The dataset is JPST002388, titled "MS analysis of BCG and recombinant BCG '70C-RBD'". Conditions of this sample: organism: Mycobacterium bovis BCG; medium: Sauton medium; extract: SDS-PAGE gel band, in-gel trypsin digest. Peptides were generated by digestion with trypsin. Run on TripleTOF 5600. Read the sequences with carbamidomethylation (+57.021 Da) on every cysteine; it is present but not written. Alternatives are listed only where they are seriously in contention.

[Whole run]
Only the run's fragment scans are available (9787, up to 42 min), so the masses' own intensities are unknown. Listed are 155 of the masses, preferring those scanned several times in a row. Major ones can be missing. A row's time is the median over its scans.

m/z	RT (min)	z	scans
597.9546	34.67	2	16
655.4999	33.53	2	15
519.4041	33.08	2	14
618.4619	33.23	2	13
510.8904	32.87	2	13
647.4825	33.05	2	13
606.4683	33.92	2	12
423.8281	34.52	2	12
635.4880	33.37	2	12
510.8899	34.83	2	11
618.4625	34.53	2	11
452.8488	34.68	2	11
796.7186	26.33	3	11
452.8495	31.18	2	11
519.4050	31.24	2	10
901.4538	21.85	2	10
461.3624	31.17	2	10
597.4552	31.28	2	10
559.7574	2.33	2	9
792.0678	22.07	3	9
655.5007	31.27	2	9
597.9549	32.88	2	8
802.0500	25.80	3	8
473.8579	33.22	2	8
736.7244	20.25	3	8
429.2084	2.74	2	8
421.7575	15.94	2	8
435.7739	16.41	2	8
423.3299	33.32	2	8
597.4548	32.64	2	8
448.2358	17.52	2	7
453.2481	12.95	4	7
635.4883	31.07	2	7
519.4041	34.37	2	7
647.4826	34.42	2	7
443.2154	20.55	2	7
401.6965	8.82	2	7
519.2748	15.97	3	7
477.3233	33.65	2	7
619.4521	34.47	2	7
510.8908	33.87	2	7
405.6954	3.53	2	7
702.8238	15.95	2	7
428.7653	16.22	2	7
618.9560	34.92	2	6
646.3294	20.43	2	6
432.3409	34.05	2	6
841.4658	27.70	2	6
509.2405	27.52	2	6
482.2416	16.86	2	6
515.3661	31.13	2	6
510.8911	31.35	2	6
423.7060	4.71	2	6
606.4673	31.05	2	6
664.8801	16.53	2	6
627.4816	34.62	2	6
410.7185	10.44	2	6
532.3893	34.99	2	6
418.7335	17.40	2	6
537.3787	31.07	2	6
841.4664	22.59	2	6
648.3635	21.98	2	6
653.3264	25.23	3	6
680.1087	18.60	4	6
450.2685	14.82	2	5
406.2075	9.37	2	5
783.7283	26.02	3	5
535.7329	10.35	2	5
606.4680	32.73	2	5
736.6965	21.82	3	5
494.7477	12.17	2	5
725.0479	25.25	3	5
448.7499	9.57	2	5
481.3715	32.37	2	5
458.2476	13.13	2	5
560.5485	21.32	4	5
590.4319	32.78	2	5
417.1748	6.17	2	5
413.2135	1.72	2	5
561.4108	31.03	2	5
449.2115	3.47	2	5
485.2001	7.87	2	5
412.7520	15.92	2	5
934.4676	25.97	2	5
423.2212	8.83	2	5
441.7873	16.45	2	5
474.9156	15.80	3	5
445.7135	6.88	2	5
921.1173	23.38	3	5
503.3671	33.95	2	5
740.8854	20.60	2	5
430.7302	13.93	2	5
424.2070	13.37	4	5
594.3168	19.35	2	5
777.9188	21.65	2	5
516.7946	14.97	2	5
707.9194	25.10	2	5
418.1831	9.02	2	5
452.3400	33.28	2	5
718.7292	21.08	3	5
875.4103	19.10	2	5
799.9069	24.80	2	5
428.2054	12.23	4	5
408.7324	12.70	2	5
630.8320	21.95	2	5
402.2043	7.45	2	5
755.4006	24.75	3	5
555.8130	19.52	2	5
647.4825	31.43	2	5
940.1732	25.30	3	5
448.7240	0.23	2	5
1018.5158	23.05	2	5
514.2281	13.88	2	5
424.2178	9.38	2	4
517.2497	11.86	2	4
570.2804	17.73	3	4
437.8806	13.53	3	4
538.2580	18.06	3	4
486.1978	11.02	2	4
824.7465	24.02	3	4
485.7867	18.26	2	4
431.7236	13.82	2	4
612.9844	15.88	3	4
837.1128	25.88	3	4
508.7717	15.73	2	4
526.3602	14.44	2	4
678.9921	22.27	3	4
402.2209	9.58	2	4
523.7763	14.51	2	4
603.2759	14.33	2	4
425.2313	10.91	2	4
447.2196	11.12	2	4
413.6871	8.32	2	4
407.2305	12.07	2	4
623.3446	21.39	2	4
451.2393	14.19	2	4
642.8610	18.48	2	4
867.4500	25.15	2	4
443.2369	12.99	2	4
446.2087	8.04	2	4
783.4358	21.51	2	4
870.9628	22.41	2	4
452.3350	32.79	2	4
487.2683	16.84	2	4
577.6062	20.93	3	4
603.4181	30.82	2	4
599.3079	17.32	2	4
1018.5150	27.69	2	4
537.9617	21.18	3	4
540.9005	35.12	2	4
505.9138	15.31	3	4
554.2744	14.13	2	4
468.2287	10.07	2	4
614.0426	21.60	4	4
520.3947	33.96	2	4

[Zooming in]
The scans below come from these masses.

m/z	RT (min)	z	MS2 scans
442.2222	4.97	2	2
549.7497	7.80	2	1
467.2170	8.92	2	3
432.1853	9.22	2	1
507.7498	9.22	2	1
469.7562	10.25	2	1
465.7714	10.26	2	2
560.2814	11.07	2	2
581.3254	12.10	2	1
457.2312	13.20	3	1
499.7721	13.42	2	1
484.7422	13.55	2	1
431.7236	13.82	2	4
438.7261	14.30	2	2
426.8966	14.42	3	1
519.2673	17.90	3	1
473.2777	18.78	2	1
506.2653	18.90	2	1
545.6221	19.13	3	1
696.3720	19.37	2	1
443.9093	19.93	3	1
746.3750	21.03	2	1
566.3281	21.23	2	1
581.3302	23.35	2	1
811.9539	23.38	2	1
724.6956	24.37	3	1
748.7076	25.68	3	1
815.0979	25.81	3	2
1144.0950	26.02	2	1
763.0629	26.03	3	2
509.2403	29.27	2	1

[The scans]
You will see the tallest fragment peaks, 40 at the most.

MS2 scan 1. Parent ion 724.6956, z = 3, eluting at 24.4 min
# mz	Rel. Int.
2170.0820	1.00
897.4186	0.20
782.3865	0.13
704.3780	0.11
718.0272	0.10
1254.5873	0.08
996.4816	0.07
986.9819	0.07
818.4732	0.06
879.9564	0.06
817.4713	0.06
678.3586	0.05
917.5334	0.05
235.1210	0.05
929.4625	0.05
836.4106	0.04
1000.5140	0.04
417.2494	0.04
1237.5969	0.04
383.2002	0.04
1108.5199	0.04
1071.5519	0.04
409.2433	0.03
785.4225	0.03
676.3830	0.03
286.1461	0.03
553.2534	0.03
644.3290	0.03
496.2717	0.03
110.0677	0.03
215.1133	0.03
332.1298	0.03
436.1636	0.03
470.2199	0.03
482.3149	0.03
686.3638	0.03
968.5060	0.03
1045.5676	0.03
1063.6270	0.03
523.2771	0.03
Proposed sequence: HPDVLAALVEEVDNGGHELR via the M+2 peak (high, 90%)
What each peak is:
110.0677 → a1
235.1210 → b2
332.1298 → b3-H2O
383.2002 → y7-NH3²⁺
409.2433 → b8²⁺
417.2494 → y3
523.2771 → b10²⁺
676.3830 → a7
678.3586 → y19³⁺
686.3638 → b7-H2O
704.3780 → b7
718.0272 → p-H2O³⁺
782.3865 → y7
817.4713 → b8
818.4732 → b8 isotope
897.4186 → y8
968.5060 → y18²⁺
996.4816 → y9
1045.5676 → b10
1108.5199 → y10-NH3
1237.5969 → y11-NH3
1254.5873 → y11
2170.0820 → p

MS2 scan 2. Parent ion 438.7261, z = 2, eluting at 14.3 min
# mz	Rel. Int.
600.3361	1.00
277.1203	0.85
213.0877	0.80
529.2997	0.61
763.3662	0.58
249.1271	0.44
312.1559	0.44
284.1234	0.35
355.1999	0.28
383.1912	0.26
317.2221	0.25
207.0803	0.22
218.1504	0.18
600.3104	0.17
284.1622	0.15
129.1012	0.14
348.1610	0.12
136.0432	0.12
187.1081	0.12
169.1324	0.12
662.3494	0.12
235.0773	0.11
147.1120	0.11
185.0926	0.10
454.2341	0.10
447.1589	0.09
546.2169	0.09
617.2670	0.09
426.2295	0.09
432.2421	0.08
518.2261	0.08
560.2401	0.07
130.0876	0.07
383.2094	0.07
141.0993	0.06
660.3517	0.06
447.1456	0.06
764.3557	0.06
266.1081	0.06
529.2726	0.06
Proposed sequence: LM(+31.99)APDVAK (high, 90%)
What each peak is:
129.1012 → y1-H2O
130.0876 → y1-NH3
147.1120 → y1
185.0926 → int(PD-CO)
207.0803 → int(M(+31.99)A-CO)
213.0877 → int(PD)
218.1504 → y2
235.0773 → int(M(+31.99)A)
249.1271 → a2
277.1203 → b2
284.1234 → int(APD)
312.1559 → int(PDV)
317.2221 → y3
348.1610 → b3
383.1912 → int(APDV)
432.2421 → y4
447.1589 → int(M(+31.99)APD)
529.2997 → y5
560.2401 → b5
600.3361 → y6
763.3662 → y7

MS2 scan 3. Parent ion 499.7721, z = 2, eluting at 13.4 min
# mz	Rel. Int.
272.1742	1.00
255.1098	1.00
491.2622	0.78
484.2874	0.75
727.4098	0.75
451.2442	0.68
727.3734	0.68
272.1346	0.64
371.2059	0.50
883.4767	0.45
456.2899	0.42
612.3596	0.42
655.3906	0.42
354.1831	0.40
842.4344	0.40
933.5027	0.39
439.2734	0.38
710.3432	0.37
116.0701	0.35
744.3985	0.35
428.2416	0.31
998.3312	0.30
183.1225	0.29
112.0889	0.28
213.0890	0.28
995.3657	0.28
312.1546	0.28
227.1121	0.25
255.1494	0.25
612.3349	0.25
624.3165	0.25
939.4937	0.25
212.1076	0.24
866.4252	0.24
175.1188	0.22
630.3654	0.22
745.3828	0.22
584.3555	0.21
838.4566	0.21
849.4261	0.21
Proposed sequence: RDVLQDRP (very high, 99%)
What each peak is:
112.0889 → imm. R-NH3
116.0701 → y1
255.1098 → b2-NH3
255.1494 → y2-NH3
272.1346 → b2
272.1742 → y2
354.1831 → b3-NH3
371.2059 → b3
456.2899 → a4
484.2874 → b4
491.2622 → p-NH3²⁺
710.3432 → b6-NH3
727.3734 → b6
727.4098 → y6
842.4344 → y7
883.4767 → b7

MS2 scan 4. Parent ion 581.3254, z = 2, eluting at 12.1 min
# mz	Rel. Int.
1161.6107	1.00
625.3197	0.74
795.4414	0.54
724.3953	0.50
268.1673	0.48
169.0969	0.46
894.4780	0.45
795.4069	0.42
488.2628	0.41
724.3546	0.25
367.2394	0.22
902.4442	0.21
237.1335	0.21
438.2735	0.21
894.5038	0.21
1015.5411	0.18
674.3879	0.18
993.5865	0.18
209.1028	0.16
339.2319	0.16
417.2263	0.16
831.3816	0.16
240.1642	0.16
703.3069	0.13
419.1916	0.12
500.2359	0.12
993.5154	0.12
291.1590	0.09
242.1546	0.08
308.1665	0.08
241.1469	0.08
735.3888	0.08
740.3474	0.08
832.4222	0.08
Proposed sequence: PAVVAVHAGNAR (very high, 99%)
What each peak is:
169.0969 → b2
209.1028 → int(HA)
237.1335 → int(VH)
240.1642 → a3
268.1673 → b3
367.2394 → b4
417.2263 → y4
438.2735 → b5
488.2628 → y5
625.3197 → y6
674.3879 → b7
724.3953 → y7
795.4069 → y8
894.4780 → y9
993.5865 → y10

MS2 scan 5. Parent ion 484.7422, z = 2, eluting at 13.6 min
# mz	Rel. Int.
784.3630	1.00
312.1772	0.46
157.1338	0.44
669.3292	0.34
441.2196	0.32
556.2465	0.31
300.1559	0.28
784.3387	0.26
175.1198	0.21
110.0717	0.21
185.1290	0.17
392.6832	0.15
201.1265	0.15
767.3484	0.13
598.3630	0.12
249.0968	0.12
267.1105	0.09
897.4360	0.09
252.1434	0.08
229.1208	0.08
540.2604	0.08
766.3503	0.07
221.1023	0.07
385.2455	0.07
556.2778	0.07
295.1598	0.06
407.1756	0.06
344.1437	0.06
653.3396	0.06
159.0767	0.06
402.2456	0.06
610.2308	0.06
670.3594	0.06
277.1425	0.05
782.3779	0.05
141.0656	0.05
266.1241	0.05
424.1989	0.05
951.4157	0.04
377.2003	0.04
Proposed sequence: ALDLDEHR (very high, 99%)
What each peak is:
110.0717 → imm. H
157.1338 → a2
175.1198 → y1
185.1290 → b2
201.1265 → int(LD-CO)
229.1208 → int(LD)
249.0968 → int(EH-H2O)
267.1105 → int(EH)
300.1559 → b3
312.1772 → y2
344.1437 → int(DLD)
392.6832 → y6²⁺
424.1989 → y3-NH3
441.2196 → y3
556.2465 → y4
669.3292 → y5
766.3503 → y6-H2O
784.3630 → y6
897.4360 → y7

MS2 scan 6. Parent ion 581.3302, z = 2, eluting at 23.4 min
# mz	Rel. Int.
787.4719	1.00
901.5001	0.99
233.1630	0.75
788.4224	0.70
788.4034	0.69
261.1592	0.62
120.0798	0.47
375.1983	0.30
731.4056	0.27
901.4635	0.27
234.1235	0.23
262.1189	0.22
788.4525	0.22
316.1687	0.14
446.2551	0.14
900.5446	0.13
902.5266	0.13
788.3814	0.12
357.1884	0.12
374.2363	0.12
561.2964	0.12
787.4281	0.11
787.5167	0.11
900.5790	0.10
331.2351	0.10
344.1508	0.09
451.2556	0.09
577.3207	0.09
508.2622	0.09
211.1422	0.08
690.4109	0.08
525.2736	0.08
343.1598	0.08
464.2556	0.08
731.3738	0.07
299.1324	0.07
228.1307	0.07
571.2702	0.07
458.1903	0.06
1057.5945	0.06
Proposed sequence: FLIGGLDDLAK (very high, 99%)
What each peak is:
120.0798 → imm. F
228.1307 → int(IGG)
233.1630 → a2
261.1592 → b2
331.2351 → y3
343.1598 → int(GGLD)
344.1508 → int(LDD)
357.1884 → y7-H2O²⁺
374.2363 → b3
446.2551 → y4
451.2556 → y9²⁺
561.2964 → y5
731.4056 → y7
788.4224 → y8
901.5001 → y9

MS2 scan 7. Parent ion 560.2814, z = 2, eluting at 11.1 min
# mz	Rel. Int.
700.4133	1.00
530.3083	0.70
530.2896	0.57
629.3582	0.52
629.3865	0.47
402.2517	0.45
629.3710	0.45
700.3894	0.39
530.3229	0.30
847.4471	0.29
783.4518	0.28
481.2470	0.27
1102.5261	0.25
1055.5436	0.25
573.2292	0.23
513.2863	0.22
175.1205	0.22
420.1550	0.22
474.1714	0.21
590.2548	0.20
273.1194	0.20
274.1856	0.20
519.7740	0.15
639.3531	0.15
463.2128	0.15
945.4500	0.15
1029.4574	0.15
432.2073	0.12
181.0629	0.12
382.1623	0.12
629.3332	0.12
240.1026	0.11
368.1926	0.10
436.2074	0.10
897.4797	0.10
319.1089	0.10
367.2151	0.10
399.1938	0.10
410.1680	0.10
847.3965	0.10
Proposed sequence: TGNM(+15.99)AVQQVR (very high, 99%)
What each peak is:
175.1205 → y1
273.1194 → b3
274.1856 → y2
319.1089 → int(GNM(+15.99))
402.2517 → y3
420.1550 → b4
474.1714 → b5-NH3
481.2470 → y8²⁺
513.2863 → y4-NH3
530.3083 → y4
573.2292 → b6-NH3
590.2548 → b6
629.3710 → y5
700.4133 → y6
783.4518 → y7-CH4SO
847.4471 → y7
897.4797 → y8-CH4SO
945.4500 → b9

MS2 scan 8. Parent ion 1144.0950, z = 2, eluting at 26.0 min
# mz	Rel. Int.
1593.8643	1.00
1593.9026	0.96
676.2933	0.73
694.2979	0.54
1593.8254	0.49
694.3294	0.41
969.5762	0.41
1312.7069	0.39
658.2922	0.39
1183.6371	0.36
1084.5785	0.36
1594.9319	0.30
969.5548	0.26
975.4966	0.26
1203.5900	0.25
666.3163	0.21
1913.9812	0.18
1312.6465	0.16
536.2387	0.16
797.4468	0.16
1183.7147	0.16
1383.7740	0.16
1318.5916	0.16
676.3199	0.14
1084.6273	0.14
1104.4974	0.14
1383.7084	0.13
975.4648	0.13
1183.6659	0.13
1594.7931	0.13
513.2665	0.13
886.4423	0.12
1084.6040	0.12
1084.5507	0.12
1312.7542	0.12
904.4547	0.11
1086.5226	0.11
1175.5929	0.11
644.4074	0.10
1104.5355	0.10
Proposed sequence: TTAVM(+31.99)SAPLAEVDPDIAELLAK (low, 40%); none of these (low, 60%)
What each peak is:
536.2387 → b5
644.4074 → y6
666.3163 → a7
676.2933 → b7-H2O
694.2979 → b7
797.4468 → y15²⁺
886.4423 → b9-H2O
904.4547 → b9
969.5548 → y9
975.4966 → b10
1084.5507 → y21-H2O²⁺
1084.5785 → y10
1086.5226 → b11-H2O
1104.5355 → b11
1175.5929 → a12
1183.6659 → y11
1203.5900 → b12
1312.7069 → y12
1318.5916 → b13
1383.7084 → y13
1593.8643 → y15

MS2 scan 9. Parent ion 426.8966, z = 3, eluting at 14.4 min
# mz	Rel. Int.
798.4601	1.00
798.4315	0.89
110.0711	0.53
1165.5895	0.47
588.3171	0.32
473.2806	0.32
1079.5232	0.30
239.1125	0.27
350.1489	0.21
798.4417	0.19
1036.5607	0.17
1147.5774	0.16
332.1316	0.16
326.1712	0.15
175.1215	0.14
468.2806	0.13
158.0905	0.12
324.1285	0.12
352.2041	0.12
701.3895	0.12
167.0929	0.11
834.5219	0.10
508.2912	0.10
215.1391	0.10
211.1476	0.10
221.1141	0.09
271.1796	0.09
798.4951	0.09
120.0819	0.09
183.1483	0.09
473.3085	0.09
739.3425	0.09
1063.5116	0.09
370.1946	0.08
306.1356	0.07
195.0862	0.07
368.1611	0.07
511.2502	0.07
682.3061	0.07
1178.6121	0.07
Proposed sequence: IETHPIDGQLR (very high, 99%)
What each peak is:
110.0711 → imm. H
158.0905 → y1-NH3
215.1391 → a2
326.1712 → b3-H2O
473.2806 → y4
511.2502 → int(PIDGQ)
701.3895 → y6
798.4417 → y7
1147.5774 → y10-H2O
1165.5895 → y10

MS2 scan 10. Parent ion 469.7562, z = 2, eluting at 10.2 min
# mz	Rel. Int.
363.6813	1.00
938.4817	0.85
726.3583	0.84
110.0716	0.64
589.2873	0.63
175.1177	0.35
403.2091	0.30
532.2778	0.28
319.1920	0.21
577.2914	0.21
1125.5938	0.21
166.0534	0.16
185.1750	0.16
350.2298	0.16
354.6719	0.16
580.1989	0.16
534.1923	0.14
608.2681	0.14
Proposed sequence: VIHGEVER (very high, 99%)
What each peak is:
110.0716 → imm. H
175.1177 → y1
350.2298 → b3
354.6719 → y6-H2O²⁺
363.6813 → y6²⁺
532.2778 → y4
589.2873 → y5
726.3583 → y6

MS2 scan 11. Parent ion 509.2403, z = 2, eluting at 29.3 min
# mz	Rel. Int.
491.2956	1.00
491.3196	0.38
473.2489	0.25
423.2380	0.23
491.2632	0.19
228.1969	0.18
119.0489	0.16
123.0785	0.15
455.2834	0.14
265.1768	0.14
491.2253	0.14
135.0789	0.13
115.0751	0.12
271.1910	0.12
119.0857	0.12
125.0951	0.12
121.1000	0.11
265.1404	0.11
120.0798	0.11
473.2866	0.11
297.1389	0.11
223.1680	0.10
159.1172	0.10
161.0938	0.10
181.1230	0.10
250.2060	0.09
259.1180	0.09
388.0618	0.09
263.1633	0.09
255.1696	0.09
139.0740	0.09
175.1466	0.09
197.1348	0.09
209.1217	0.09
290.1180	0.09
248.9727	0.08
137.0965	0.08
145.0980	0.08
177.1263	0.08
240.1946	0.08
Proposed sequence: none found

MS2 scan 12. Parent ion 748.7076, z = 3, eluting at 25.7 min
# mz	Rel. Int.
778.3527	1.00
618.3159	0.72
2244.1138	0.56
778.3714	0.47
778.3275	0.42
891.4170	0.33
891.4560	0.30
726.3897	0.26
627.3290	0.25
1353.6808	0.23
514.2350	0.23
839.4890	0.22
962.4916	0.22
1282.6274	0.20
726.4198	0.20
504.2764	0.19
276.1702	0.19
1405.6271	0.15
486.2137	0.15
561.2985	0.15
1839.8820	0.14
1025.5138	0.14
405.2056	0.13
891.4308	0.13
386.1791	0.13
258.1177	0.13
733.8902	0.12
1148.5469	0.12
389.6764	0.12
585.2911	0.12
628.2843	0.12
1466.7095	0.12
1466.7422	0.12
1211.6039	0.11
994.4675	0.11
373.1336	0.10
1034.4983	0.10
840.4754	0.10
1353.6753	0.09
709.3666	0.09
Proposed sequence: AWQQIVLGEADAAICGGVETR (very high, 99%)
What each peak is:
258.1177 → b2
276.1702 → y2
373.1336 → int(GEAD)
386.1791 → b3
389.6764 → y7²⁺
405.2056 → y3
504.2764 → y4
514.2350 → b4
561.2985 → y5
618.3159 → y6
627.3290 → b5
709.3666 → b6-NH3
726.3897 → b6
778.3527 → y7
839.4890 → b7
891.4308 → y8
962.4916 → y9
1025.5138 → b9
1148.5469 → y11
1211.6039 → b11
1282.6274 → b12
1353.6808 → b13
1405.6271 → y14
1466.7422 → b14
1839.8820 → b18
2244.1138 → p

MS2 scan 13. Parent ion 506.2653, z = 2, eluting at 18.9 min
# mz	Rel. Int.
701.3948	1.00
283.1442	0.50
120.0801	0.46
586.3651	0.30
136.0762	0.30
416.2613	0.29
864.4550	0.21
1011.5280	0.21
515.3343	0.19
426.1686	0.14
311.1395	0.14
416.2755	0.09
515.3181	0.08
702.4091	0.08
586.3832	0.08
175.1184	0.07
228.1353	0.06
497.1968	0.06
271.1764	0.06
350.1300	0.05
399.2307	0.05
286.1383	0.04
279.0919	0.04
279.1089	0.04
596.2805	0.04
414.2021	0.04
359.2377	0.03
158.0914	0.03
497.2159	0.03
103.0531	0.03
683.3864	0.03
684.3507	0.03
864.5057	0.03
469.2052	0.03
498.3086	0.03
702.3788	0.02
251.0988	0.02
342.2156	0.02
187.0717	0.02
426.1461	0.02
Proposed sequence: FYDAVGALR (very high, 99%)
What each peak is:
120.0801 → imm. F
136.0762 → imm. Y
158.0914 → y1-NH3
175.1184 → y1
187.0717 → int(DA)
228.1353 → int(AVG)
271.1764 → y2-NH3
283.1442 → a2
286.1383 → int(DAV)
311.1395 → b2
342.2156 → y3-NH3
350.1300 → int(YDA)
359.2377 → y3
399.2307 → y4-NH3
416.2613 → y4
426.1686 → b3
469.2052 → a4
497.1968 → b4
498.3086 → y5-NH3
515.3343 → y5
586.3651 → y6
596.2805 → b5
683.3864 → y7-H2O
701.3948 → y7
702.4091 → y7 isotope
864.4550 → y8
1011.5280 → p

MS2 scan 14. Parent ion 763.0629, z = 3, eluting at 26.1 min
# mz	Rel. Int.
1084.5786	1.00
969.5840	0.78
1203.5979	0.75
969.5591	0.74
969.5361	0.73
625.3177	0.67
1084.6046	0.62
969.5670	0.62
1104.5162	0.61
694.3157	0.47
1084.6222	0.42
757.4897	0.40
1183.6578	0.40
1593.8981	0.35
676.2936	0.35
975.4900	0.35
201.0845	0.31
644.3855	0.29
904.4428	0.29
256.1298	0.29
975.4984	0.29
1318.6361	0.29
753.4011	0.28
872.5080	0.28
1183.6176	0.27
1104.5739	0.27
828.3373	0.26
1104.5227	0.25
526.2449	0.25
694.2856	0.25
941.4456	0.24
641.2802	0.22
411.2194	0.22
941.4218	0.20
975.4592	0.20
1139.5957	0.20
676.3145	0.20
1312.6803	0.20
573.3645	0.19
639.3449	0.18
Proposed sequence: TTAVM(+31.99)SAPLAEVDPDIAELLAK (low, 40%); none of these (low, 60%)
What each peak is:
201.0845 → int(AE)
256.1298 → b3-H2O
411.2194 → int(PLAE)
526.2449 → int(PDIAE)
573.3645 → y5
625.3177 → int(PLAEVD)
639.3449 → int(PDIAEL)
644.3855 → y6
676.2936 → b7-H2O
694.3157 → b7
757.4897 → y7
872.5080 → y8
904.4428 → b9
969.5591 → y9
975.4900 → b10
1084.5786 → y10
1104.5227 → b11
1183.6578 → y11
1203.5979 → b12
1312.6803 → y12
1318.6361 → b13
1593.8981 → y15

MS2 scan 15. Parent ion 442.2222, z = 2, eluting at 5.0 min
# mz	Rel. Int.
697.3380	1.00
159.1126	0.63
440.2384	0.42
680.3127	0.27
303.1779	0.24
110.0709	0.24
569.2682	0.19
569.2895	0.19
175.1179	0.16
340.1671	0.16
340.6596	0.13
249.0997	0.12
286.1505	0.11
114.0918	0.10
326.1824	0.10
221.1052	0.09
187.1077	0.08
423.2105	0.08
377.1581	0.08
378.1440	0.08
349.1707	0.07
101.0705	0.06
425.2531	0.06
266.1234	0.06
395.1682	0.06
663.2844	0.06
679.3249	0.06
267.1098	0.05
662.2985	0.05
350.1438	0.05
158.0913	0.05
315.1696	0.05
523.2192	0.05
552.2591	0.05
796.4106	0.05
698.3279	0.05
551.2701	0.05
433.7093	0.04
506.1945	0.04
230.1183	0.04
Proposed sequence: SVQEHQR (very high, 99%)
What each peak is:
101.0705 → imm. Q
110.0709 → imm. H
158.0913 → y1-NH3
159.1126 → a2
175.1179 → y1
187.1077 → b2
249.0997 → int(EH-H2O)
266.1234 → int(HQ)
267.1098 → int(EH)
286.1505 → y2-NH3
303.1779 → y2
315.1696 → b3
340.1671 → y5-H2O²⁺
340.6596 → y5-NH3²⁺
349.1707 → y5²⁺
377.1581 → int(QEH-H2O)
395.1682 → int(QEH)
423.2105 → y3-NH3
433.7093 → p-NH3²⁺
440.2384 → y3
523.2192 → int(QEHQ)
551.2701 → y4-H2O
552.2591 → y4-NH3
569.2895 → y4
679.3249 → y5-H2O
680.3127 → y5-NH3
697.3380 → y5
796.4106 → y6

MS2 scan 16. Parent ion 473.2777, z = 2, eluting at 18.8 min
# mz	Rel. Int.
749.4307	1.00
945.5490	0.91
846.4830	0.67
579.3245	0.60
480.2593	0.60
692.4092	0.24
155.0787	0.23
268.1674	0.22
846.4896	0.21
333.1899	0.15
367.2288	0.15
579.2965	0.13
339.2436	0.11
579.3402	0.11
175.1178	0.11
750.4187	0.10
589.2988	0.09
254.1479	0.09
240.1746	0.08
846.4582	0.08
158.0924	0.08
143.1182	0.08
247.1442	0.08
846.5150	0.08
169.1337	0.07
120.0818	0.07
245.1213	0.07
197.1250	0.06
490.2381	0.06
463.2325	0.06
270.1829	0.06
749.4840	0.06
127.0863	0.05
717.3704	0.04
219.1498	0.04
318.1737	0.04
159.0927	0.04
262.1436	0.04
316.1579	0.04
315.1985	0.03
Proposed sequence: VPGIVFASR (very high, 99%)
What each peak is:
120.0818 → imm. F
127.0863 → int(PG-CO)
155.0787 → int(PG)
158.0924 → y1-NH3
169.1337 → a2
175.1178 → y1
197.1250 → b2
219.1498 → int(VF-CO)
245.1213 → y2-NH3
247.1442 → int(VF)
254.1479 → b3
262.1436 → y2
268.1674 → int(PGI)
270.1829 → int(GIV)
316.1579 → y3-NH3
333.1899 → y3
339.2436 → a4
367.2288 → b4
463.2325 → y4-NH3
480.2593 → y4
579.3245 → y5
692.4092 → y6
749.4307 → y7
846.4830 → y8
945.5490 → p

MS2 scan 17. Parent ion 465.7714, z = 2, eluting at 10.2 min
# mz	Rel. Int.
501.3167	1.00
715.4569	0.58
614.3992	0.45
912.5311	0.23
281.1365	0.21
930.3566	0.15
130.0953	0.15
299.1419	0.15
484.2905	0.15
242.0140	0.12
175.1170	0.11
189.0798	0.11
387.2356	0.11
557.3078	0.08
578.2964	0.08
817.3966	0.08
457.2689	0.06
Proposed sequence: RCLAIAAR (moderate, 70%); none of these (very low, 30%)
What each peak is:
175.1170 → y1
457.2689 → p-NH3²⁺
484.2905 → y5-NH3
501.3167 → y5
614.3992 → y6

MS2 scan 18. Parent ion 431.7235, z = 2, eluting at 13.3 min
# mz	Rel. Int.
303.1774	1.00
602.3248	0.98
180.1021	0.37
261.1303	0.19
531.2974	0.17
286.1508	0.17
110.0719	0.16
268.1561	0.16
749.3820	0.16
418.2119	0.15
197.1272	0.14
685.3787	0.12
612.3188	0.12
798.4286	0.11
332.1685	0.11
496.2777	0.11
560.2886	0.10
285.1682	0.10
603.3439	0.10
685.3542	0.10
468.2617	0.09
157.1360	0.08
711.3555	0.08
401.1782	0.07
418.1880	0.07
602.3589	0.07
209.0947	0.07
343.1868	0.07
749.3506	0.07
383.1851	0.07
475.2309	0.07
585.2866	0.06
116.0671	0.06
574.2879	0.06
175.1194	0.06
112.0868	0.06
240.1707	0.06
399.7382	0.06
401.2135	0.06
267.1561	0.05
Proposed sequence: LM(+15.99)ALDQR (high, 90%)
What each peak is:
112.0868 → imm. R-NH3
175.1194 → y1
197.1272 → b2-CH4SO
261.1303 → b2
285.1682 → y2-H2O
286.1508 → y2-NH3
303.1774 → y2
332.1685 → b3
399.7382 → p-CH4SO²⁺
401.1782 → y3-NH3
418.2119 → y3
496.2777 → b5-CH4SO
531.2974 → y4
560.2886 → b5
585.2866 → y5-NH3
602.3248 → y5
685.3787 → y6-CH4SO
749.3506 → y6

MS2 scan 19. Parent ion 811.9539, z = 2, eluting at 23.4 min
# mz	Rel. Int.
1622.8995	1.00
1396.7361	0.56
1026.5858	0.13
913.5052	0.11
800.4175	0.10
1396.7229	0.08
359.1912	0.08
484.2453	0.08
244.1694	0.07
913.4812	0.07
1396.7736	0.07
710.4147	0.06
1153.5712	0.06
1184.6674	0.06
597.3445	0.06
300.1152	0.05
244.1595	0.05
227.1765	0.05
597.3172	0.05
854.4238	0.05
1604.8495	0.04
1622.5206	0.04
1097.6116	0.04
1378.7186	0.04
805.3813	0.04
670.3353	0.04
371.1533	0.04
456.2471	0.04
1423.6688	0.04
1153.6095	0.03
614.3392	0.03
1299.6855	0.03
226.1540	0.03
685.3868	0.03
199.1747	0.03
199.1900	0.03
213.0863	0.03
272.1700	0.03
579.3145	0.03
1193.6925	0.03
Proposed sequence: ILPDSAIIDAAIADPK (very high, 99%)
What each peak is:
199.1747 → a2
213.0863 → int(PD)
226.1540 → y2-H2O
227.1765 → b2
244.1694 → y2
300.1152 → int(PDS)
359.1912 → y3
371.1533 → int(PDSA)
484.2453 → int(PDSAI)
579.3145 → b6-H2O
597.3172 → b6
614.3392 → y6
685.3868 → y7
710.4147 → b7
800.4175 → y8
913.5052 → y9
1026.5858 → y10
1097.6116 → y11
1184.6674 → y12
1193.6925 → b12
1299.6855 → y13
1378.7186 → y14-H2O
1396.7361 → y14
1622.8995 → p

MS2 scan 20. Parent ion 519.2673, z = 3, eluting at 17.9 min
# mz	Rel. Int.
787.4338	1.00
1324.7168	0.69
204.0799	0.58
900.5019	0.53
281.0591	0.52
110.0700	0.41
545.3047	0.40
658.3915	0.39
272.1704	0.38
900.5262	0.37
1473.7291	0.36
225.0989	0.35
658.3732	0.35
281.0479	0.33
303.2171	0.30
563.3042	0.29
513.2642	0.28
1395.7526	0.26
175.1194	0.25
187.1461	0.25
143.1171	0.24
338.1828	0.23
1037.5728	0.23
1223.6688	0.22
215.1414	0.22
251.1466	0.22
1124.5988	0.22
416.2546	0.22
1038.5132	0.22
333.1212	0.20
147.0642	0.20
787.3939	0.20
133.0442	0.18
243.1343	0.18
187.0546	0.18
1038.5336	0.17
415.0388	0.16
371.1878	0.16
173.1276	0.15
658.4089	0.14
Proposed sequence: CATVSHLELEQLR (very high, 99%)
What each peak is:
110.0700 → imm. H
133.0442 → a1
175.1194 → y1
204.0799 → a2
215.1414 → int(LE-CO)
225.0989 → int(SH)
243.1343 → int(LE)
251.1466 → int(HL)
333.1212 → b3
338.1828 → int(SHL)
371.1878 → int(LEQ)
416.2546 → y3
513.2642 → p-H2O³⁺
545.3047 → y4
658.3915 → y5
787.4338 → y6
900.5262 → y7
1037.5728 → y8
1124.5988 → y9
1223.6688 → y10
1324.7168 → y11
1395.7526 → y12

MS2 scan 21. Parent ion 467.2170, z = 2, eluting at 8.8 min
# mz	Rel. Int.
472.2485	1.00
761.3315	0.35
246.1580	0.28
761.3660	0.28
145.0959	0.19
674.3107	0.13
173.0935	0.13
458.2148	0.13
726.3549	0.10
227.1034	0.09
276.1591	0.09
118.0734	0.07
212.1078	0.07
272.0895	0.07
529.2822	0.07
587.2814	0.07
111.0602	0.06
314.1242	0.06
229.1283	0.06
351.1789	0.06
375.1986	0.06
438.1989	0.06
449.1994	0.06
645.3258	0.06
Proposed sequence: TASSDPEAR (very high, 99%)
What each peak is:
145.0959 → a2
173.0935 → b2
227.1034 → int(PE)
229.1283 → y2-NH3
246.1580 → y2
375.1986 → y3
458.2148 → p-H2O²⁺
472.2485 → y4
587.2814 → y5
674.3107 → y6
761.3315 → y7

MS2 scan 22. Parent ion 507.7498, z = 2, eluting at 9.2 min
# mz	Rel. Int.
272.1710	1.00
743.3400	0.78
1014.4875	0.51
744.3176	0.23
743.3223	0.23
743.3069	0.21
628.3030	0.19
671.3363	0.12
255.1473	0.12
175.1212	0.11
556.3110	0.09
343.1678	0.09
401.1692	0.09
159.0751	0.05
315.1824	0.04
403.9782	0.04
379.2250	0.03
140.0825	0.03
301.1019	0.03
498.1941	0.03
Proposed sequence: DARPTSDPR (very high, 98%)
What each peak is:
159.0751 → a2
175.1212 → y1
255.1473 → y2-NH3
272.1710 → y2
315.1824 → a3
343.1678 → b3
401.1692 → int(PTSD)
628.3030 → b6
743.3400 → b7
1014.4875 → p

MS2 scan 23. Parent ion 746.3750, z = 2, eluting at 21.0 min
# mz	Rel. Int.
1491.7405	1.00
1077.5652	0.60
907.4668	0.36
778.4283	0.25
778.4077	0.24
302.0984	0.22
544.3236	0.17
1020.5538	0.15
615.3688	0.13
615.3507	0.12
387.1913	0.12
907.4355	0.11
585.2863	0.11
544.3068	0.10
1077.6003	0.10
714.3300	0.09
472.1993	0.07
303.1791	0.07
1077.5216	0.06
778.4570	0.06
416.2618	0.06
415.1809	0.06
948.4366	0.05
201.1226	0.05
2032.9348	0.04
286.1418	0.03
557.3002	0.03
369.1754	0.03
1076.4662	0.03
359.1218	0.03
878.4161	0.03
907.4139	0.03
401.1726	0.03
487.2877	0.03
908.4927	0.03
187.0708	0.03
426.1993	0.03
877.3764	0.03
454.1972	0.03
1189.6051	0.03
Proposed sequence: ADDIGLEYAGALGAR (very high, 99%)
What each peak is:
187.0708 → b2
286.1418 → y3-NH3
302.0984 → b3
303.1791 → y3
387.1913 → a4
401.1726 → int(DDIG)
415.1809 → b4
416.2618 → y4
454.1972 → b5-H2O
472.1993 → b5
487.2877 → y5
544.3236 → y6
557.3002 → a6
585.2863 → b6
615.3507 → y7
714.3300 → b7
778.4283 → y8
877.3764 → b8
907.4668 → y9
948.4366 → b9
1020.5538 → y10
1076.4662 → b11
1077.5652 → y11
1189.6051 → b12
1491.7405 → p

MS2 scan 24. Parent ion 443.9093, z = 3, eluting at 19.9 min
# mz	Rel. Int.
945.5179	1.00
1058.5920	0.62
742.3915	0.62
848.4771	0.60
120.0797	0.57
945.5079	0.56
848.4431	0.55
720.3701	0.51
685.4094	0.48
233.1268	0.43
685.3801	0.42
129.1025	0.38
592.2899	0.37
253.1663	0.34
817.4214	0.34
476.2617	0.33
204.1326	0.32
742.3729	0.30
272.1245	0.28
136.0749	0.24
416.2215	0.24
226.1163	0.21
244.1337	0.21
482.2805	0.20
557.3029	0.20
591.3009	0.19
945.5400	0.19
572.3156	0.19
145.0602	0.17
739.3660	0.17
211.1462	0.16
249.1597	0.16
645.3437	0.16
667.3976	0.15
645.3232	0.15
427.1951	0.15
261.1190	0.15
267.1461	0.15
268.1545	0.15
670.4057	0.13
Proposed sequence: none found

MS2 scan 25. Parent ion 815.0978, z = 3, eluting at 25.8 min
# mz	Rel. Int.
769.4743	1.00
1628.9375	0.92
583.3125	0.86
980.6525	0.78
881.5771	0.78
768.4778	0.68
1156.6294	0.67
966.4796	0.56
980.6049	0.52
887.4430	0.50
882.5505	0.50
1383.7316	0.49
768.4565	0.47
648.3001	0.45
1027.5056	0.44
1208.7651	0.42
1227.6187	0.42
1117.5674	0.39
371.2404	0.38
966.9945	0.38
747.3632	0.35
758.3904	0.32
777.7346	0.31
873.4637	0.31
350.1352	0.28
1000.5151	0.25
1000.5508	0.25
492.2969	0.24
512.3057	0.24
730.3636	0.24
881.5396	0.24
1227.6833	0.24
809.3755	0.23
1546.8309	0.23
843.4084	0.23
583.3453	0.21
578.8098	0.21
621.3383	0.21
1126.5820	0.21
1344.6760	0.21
Proposed sequence: LPSTLWAQYGVAGVLEHEAFVR (very high, 99%)
What each peak is:
492.2969 → y4
512.3057 → b5
578.8098 → y10²⁺
621.3383 → y5
758.3904 → y6
873.4637 → y16²⁺
887.4430 → y7
966.4796 → y17²⁺
966.9945 → y17²⁺ isotope
1000.5151 → y8
1117.5674 → b10
1126.5820 → b21-NH3²⁺
1156.6294 → y10
1227.6187 → y11
1344.6760 → b13
1383.7316 → y13
1546.8309 → y14

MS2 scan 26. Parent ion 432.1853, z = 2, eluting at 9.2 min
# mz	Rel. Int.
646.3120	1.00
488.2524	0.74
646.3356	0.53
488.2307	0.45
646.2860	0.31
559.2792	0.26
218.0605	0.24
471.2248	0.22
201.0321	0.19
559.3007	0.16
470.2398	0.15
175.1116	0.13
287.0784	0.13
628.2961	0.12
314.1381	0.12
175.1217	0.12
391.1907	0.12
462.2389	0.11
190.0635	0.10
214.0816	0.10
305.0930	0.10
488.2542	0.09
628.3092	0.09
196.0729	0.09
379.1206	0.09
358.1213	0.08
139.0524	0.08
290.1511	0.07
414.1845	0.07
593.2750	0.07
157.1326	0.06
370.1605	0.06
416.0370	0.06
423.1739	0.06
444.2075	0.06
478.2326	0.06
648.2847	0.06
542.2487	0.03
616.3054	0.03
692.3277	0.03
Proposed sequence: GCSAPTDR (very high, 99%)
What each peak is:
175.1217 → y1
190.0635 → a2
218.0605 → b2
287.0784 → b3-H2O
290.1511 → y2
305.0930 → b3
314.1381 → int(PTD)
358.1213 → b4-H2O
391.1907 → y3
423.1739 → p-H2O²⁺
470.2398 → y4-H2O
471.2248 → y4-NH3
488.2524 → y4
542.2487 → y5-NH3
559.2792 → y5
628.3092 → y6-H2O
646.3120 → y6

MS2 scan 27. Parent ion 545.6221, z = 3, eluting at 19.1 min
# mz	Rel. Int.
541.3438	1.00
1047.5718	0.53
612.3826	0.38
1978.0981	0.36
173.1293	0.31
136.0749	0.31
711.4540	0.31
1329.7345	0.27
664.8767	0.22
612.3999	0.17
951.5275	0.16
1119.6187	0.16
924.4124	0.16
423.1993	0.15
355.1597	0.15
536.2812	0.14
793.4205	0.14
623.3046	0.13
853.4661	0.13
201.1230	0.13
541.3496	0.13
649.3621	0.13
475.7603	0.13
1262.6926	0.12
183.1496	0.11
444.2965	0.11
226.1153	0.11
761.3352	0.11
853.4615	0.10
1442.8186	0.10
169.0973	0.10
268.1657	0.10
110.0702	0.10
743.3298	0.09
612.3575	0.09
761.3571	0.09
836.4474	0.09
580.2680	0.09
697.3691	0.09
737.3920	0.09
Proposed sequence: EVGSPGAYYVAPAVVR (high, 90%)
What each peak is:
136.0749 → imm. Y
201.1230 → a2
226.1153 → int(PGA)
268.1657 → int(VAP)
355.1597 → b4-H2O
444.2965 → y4
541.3438 → y5
580.2680 → b7-H2O
612.3826 → y6
711.4540 → y7
743.3298 → b8-H2O
761.3571 → b8
924.4124 → b9
1262.6926 → y12

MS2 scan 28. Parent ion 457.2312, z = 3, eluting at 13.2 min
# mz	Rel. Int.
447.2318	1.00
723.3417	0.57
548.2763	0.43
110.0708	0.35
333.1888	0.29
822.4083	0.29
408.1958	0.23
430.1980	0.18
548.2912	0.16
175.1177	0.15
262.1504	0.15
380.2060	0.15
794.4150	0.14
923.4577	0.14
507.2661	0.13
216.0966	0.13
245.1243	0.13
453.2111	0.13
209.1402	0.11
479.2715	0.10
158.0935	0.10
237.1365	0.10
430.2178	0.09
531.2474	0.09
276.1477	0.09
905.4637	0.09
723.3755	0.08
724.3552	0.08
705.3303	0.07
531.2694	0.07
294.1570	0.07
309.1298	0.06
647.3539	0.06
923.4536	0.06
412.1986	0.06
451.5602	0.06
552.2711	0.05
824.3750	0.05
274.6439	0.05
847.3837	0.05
Proposed sequence: GGGVHVTDVTNASR (very high, 98%)
What each peak is:
110.0708 → imm. H
158.0935 → y1-NH3
175.1177 → y1
209.1402 → int(VH-CO)
216.0966 → int(TN)
237.1365 → int(VH)
245.1243 → y2-NH3
262.1504 → y2
274.6439 → y5²⁺
294.1570 → int(GVH)
333.1888 → y3
380.2060 → a5
408.1958 → b5
430.1980 → y4-NH3
447.2318 → y4
451.5602 → p-NH3³⁺
453.2111 → int(HVTD)
479.2715 → a6
507.2661 → b6
531.2474 → y5-NH3
548.2763 → y5
647.3539 → y6
705.3303 → b8-H2O
723.3417 → b8
724.3552 → b8 isotope
794.4150 → a9
822.4083 → b9
905.4637 → b10-H2O
923.4577 → b10

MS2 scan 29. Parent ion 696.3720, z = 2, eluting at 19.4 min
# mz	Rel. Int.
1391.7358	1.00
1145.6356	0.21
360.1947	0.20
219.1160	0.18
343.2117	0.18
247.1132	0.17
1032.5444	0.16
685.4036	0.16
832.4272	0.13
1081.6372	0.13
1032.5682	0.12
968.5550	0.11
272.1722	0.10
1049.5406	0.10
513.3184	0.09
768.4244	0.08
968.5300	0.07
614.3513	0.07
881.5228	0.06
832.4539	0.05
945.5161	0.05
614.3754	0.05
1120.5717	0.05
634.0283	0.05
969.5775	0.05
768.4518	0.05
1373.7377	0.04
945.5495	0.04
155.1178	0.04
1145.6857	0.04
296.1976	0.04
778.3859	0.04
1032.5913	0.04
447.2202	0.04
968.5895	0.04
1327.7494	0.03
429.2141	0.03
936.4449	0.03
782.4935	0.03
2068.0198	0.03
Proposed sequence: M(+15.99)VLSLM(+15.99)ATGIAPR (very high, 99%)
What each peak is:
219.1160 → a2
247.1132 → b2
272.1722 → y2
296.1976 → b3-CH4SO
343.2117 → y3
360.1947 → b3
429.2141 → b4-H2O
447.2202 → b4
513.3184 → y5
614.3513 → y6
685.4036 → y7
778.3859 → b7
832.4272 → y8
881.5228 → y9-CH4SO
936.4449 → b9
945.5161 → y9
968.5550 → y10-CH4SO
1032.5444 → y10
1049.5406 → b10
1081.6372 → y11-CH4SO
1120.5717 → b11
1145.6356 → y11
1391.7358 → p

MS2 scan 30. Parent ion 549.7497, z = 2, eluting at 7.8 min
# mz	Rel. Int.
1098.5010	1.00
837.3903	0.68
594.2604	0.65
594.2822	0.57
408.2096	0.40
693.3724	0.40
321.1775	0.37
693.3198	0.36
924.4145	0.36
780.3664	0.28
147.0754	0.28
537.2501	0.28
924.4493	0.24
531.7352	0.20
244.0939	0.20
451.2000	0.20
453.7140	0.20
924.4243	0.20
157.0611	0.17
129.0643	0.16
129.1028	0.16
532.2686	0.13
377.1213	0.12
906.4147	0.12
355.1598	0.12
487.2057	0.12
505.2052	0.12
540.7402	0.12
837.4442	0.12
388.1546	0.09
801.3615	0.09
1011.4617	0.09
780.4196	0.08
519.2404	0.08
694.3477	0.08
Proposed sequence: SSSGSVGESSSK (very high, 99%)
What each peak is:
129.1028 → y1-H2O
147.0754 → a2
157.0611 → b2-H2O
244.0939 → b3-H2O
321.1775 → y3
388.1546 → b5-H2O
408.2096 → y4
453.7140 → y10-H2O²⁺
487.2057 → b6-H2O
519.2404 → y5-H2O
537.2501 → y5
540.7402 → p-H2O²⁺
594.2822 → y6
693.3198 → y7
780.3664 → y8
837.3903 → y9
906.4147 → y10-H2O
924.4243 → y10
1011.4617 → y11
1098.5010 → p

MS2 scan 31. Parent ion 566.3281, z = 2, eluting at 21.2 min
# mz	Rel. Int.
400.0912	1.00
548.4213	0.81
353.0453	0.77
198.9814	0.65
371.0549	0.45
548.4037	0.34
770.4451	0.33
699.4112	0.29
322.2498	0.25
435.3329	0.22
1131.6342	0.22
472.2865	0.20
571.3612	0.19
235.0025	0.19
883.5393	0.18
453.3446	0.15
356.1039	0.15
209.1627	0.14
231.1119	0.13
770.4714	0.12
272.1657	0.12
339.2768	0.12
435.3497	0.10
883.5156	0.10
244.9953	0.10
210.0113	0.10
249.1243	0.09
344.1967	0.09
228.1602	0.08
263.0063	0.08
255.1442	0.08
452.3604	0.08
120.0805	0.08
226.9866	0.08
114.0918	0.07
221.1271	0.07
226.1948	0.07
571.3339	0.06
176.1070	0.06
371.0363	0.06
Proposed sequence: FTIAQVSLPR (very high, 99%)
What each peak is:
120.0805 → imm. F
221.1271 → a2
231.1119 → b2-H2O
249.1243 → b2
255.1442 → y2-NH3
272.1657 → y2
344.1967 → b3-H2O
472.2865 → y4
571.3612 → y5
699.4112 → y6
770.4451 → y7
883.5393 → y8
1131.6342 → p

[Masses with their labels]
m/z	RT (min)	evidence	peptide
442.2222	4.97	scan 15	SVQEHQR
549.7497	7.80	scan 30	SSSGSVGESSSK
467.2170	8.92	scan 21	TASSDPEAR
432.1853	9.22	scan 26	GCSAPTDR
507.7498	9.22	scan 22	DARPTSDPR
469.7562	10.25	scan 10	VIHGEVER
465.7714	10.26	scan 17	RCLAIAAR (uncertain)
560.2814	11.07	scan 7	TGNM(+15.99)AVQQVR
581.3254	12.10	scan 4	PAVVAVHAGNAR
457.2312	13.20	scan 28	GGGVHVTDVTNASR
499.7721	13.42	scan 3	RDVLQDRP
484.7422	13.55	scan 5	ALDLDEHR
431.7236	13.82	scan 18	LM(+15.99)ALDQR
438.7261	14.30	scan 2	LM(+31.99)APDVAK
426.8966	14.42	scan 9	IETHPIDGQLR
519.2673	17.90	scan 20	CATVSHLELEQLR
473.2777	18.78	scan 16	VPGIVFASR
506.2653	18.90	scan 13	FYDAVGALR
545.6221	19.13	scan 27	EVGSPGAYYVAPAVVR
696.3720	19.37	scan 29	M(+15.99)VLSLM(+15.99)ATGIAPR
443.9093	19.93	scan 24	unassigned
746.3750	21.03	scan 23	ADDIGLEYAGALGAR
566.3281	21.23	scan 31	FTIAQVSLPR
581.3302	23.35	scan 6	FLIGGLDDLAK
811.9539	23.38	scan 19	ILPDSAIIDAAIADPK
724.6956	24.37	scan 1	HPDVLAALVEEVDNGGHELR via the M+2 peak
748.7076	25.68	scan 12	AWQQIVLGEADAAICGGVETR
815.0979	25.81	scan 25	LPSTLWAQYGVAGVLEHEAFVR
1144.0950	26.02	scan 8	TTAVM(+31.99)SAPLAEVDPDIAELLAK (only a guess)
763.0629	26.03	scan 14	TTAVM(+31.99)SAPLAEVDPDIAELLAK (only a guess)
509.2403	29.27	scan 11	unassigned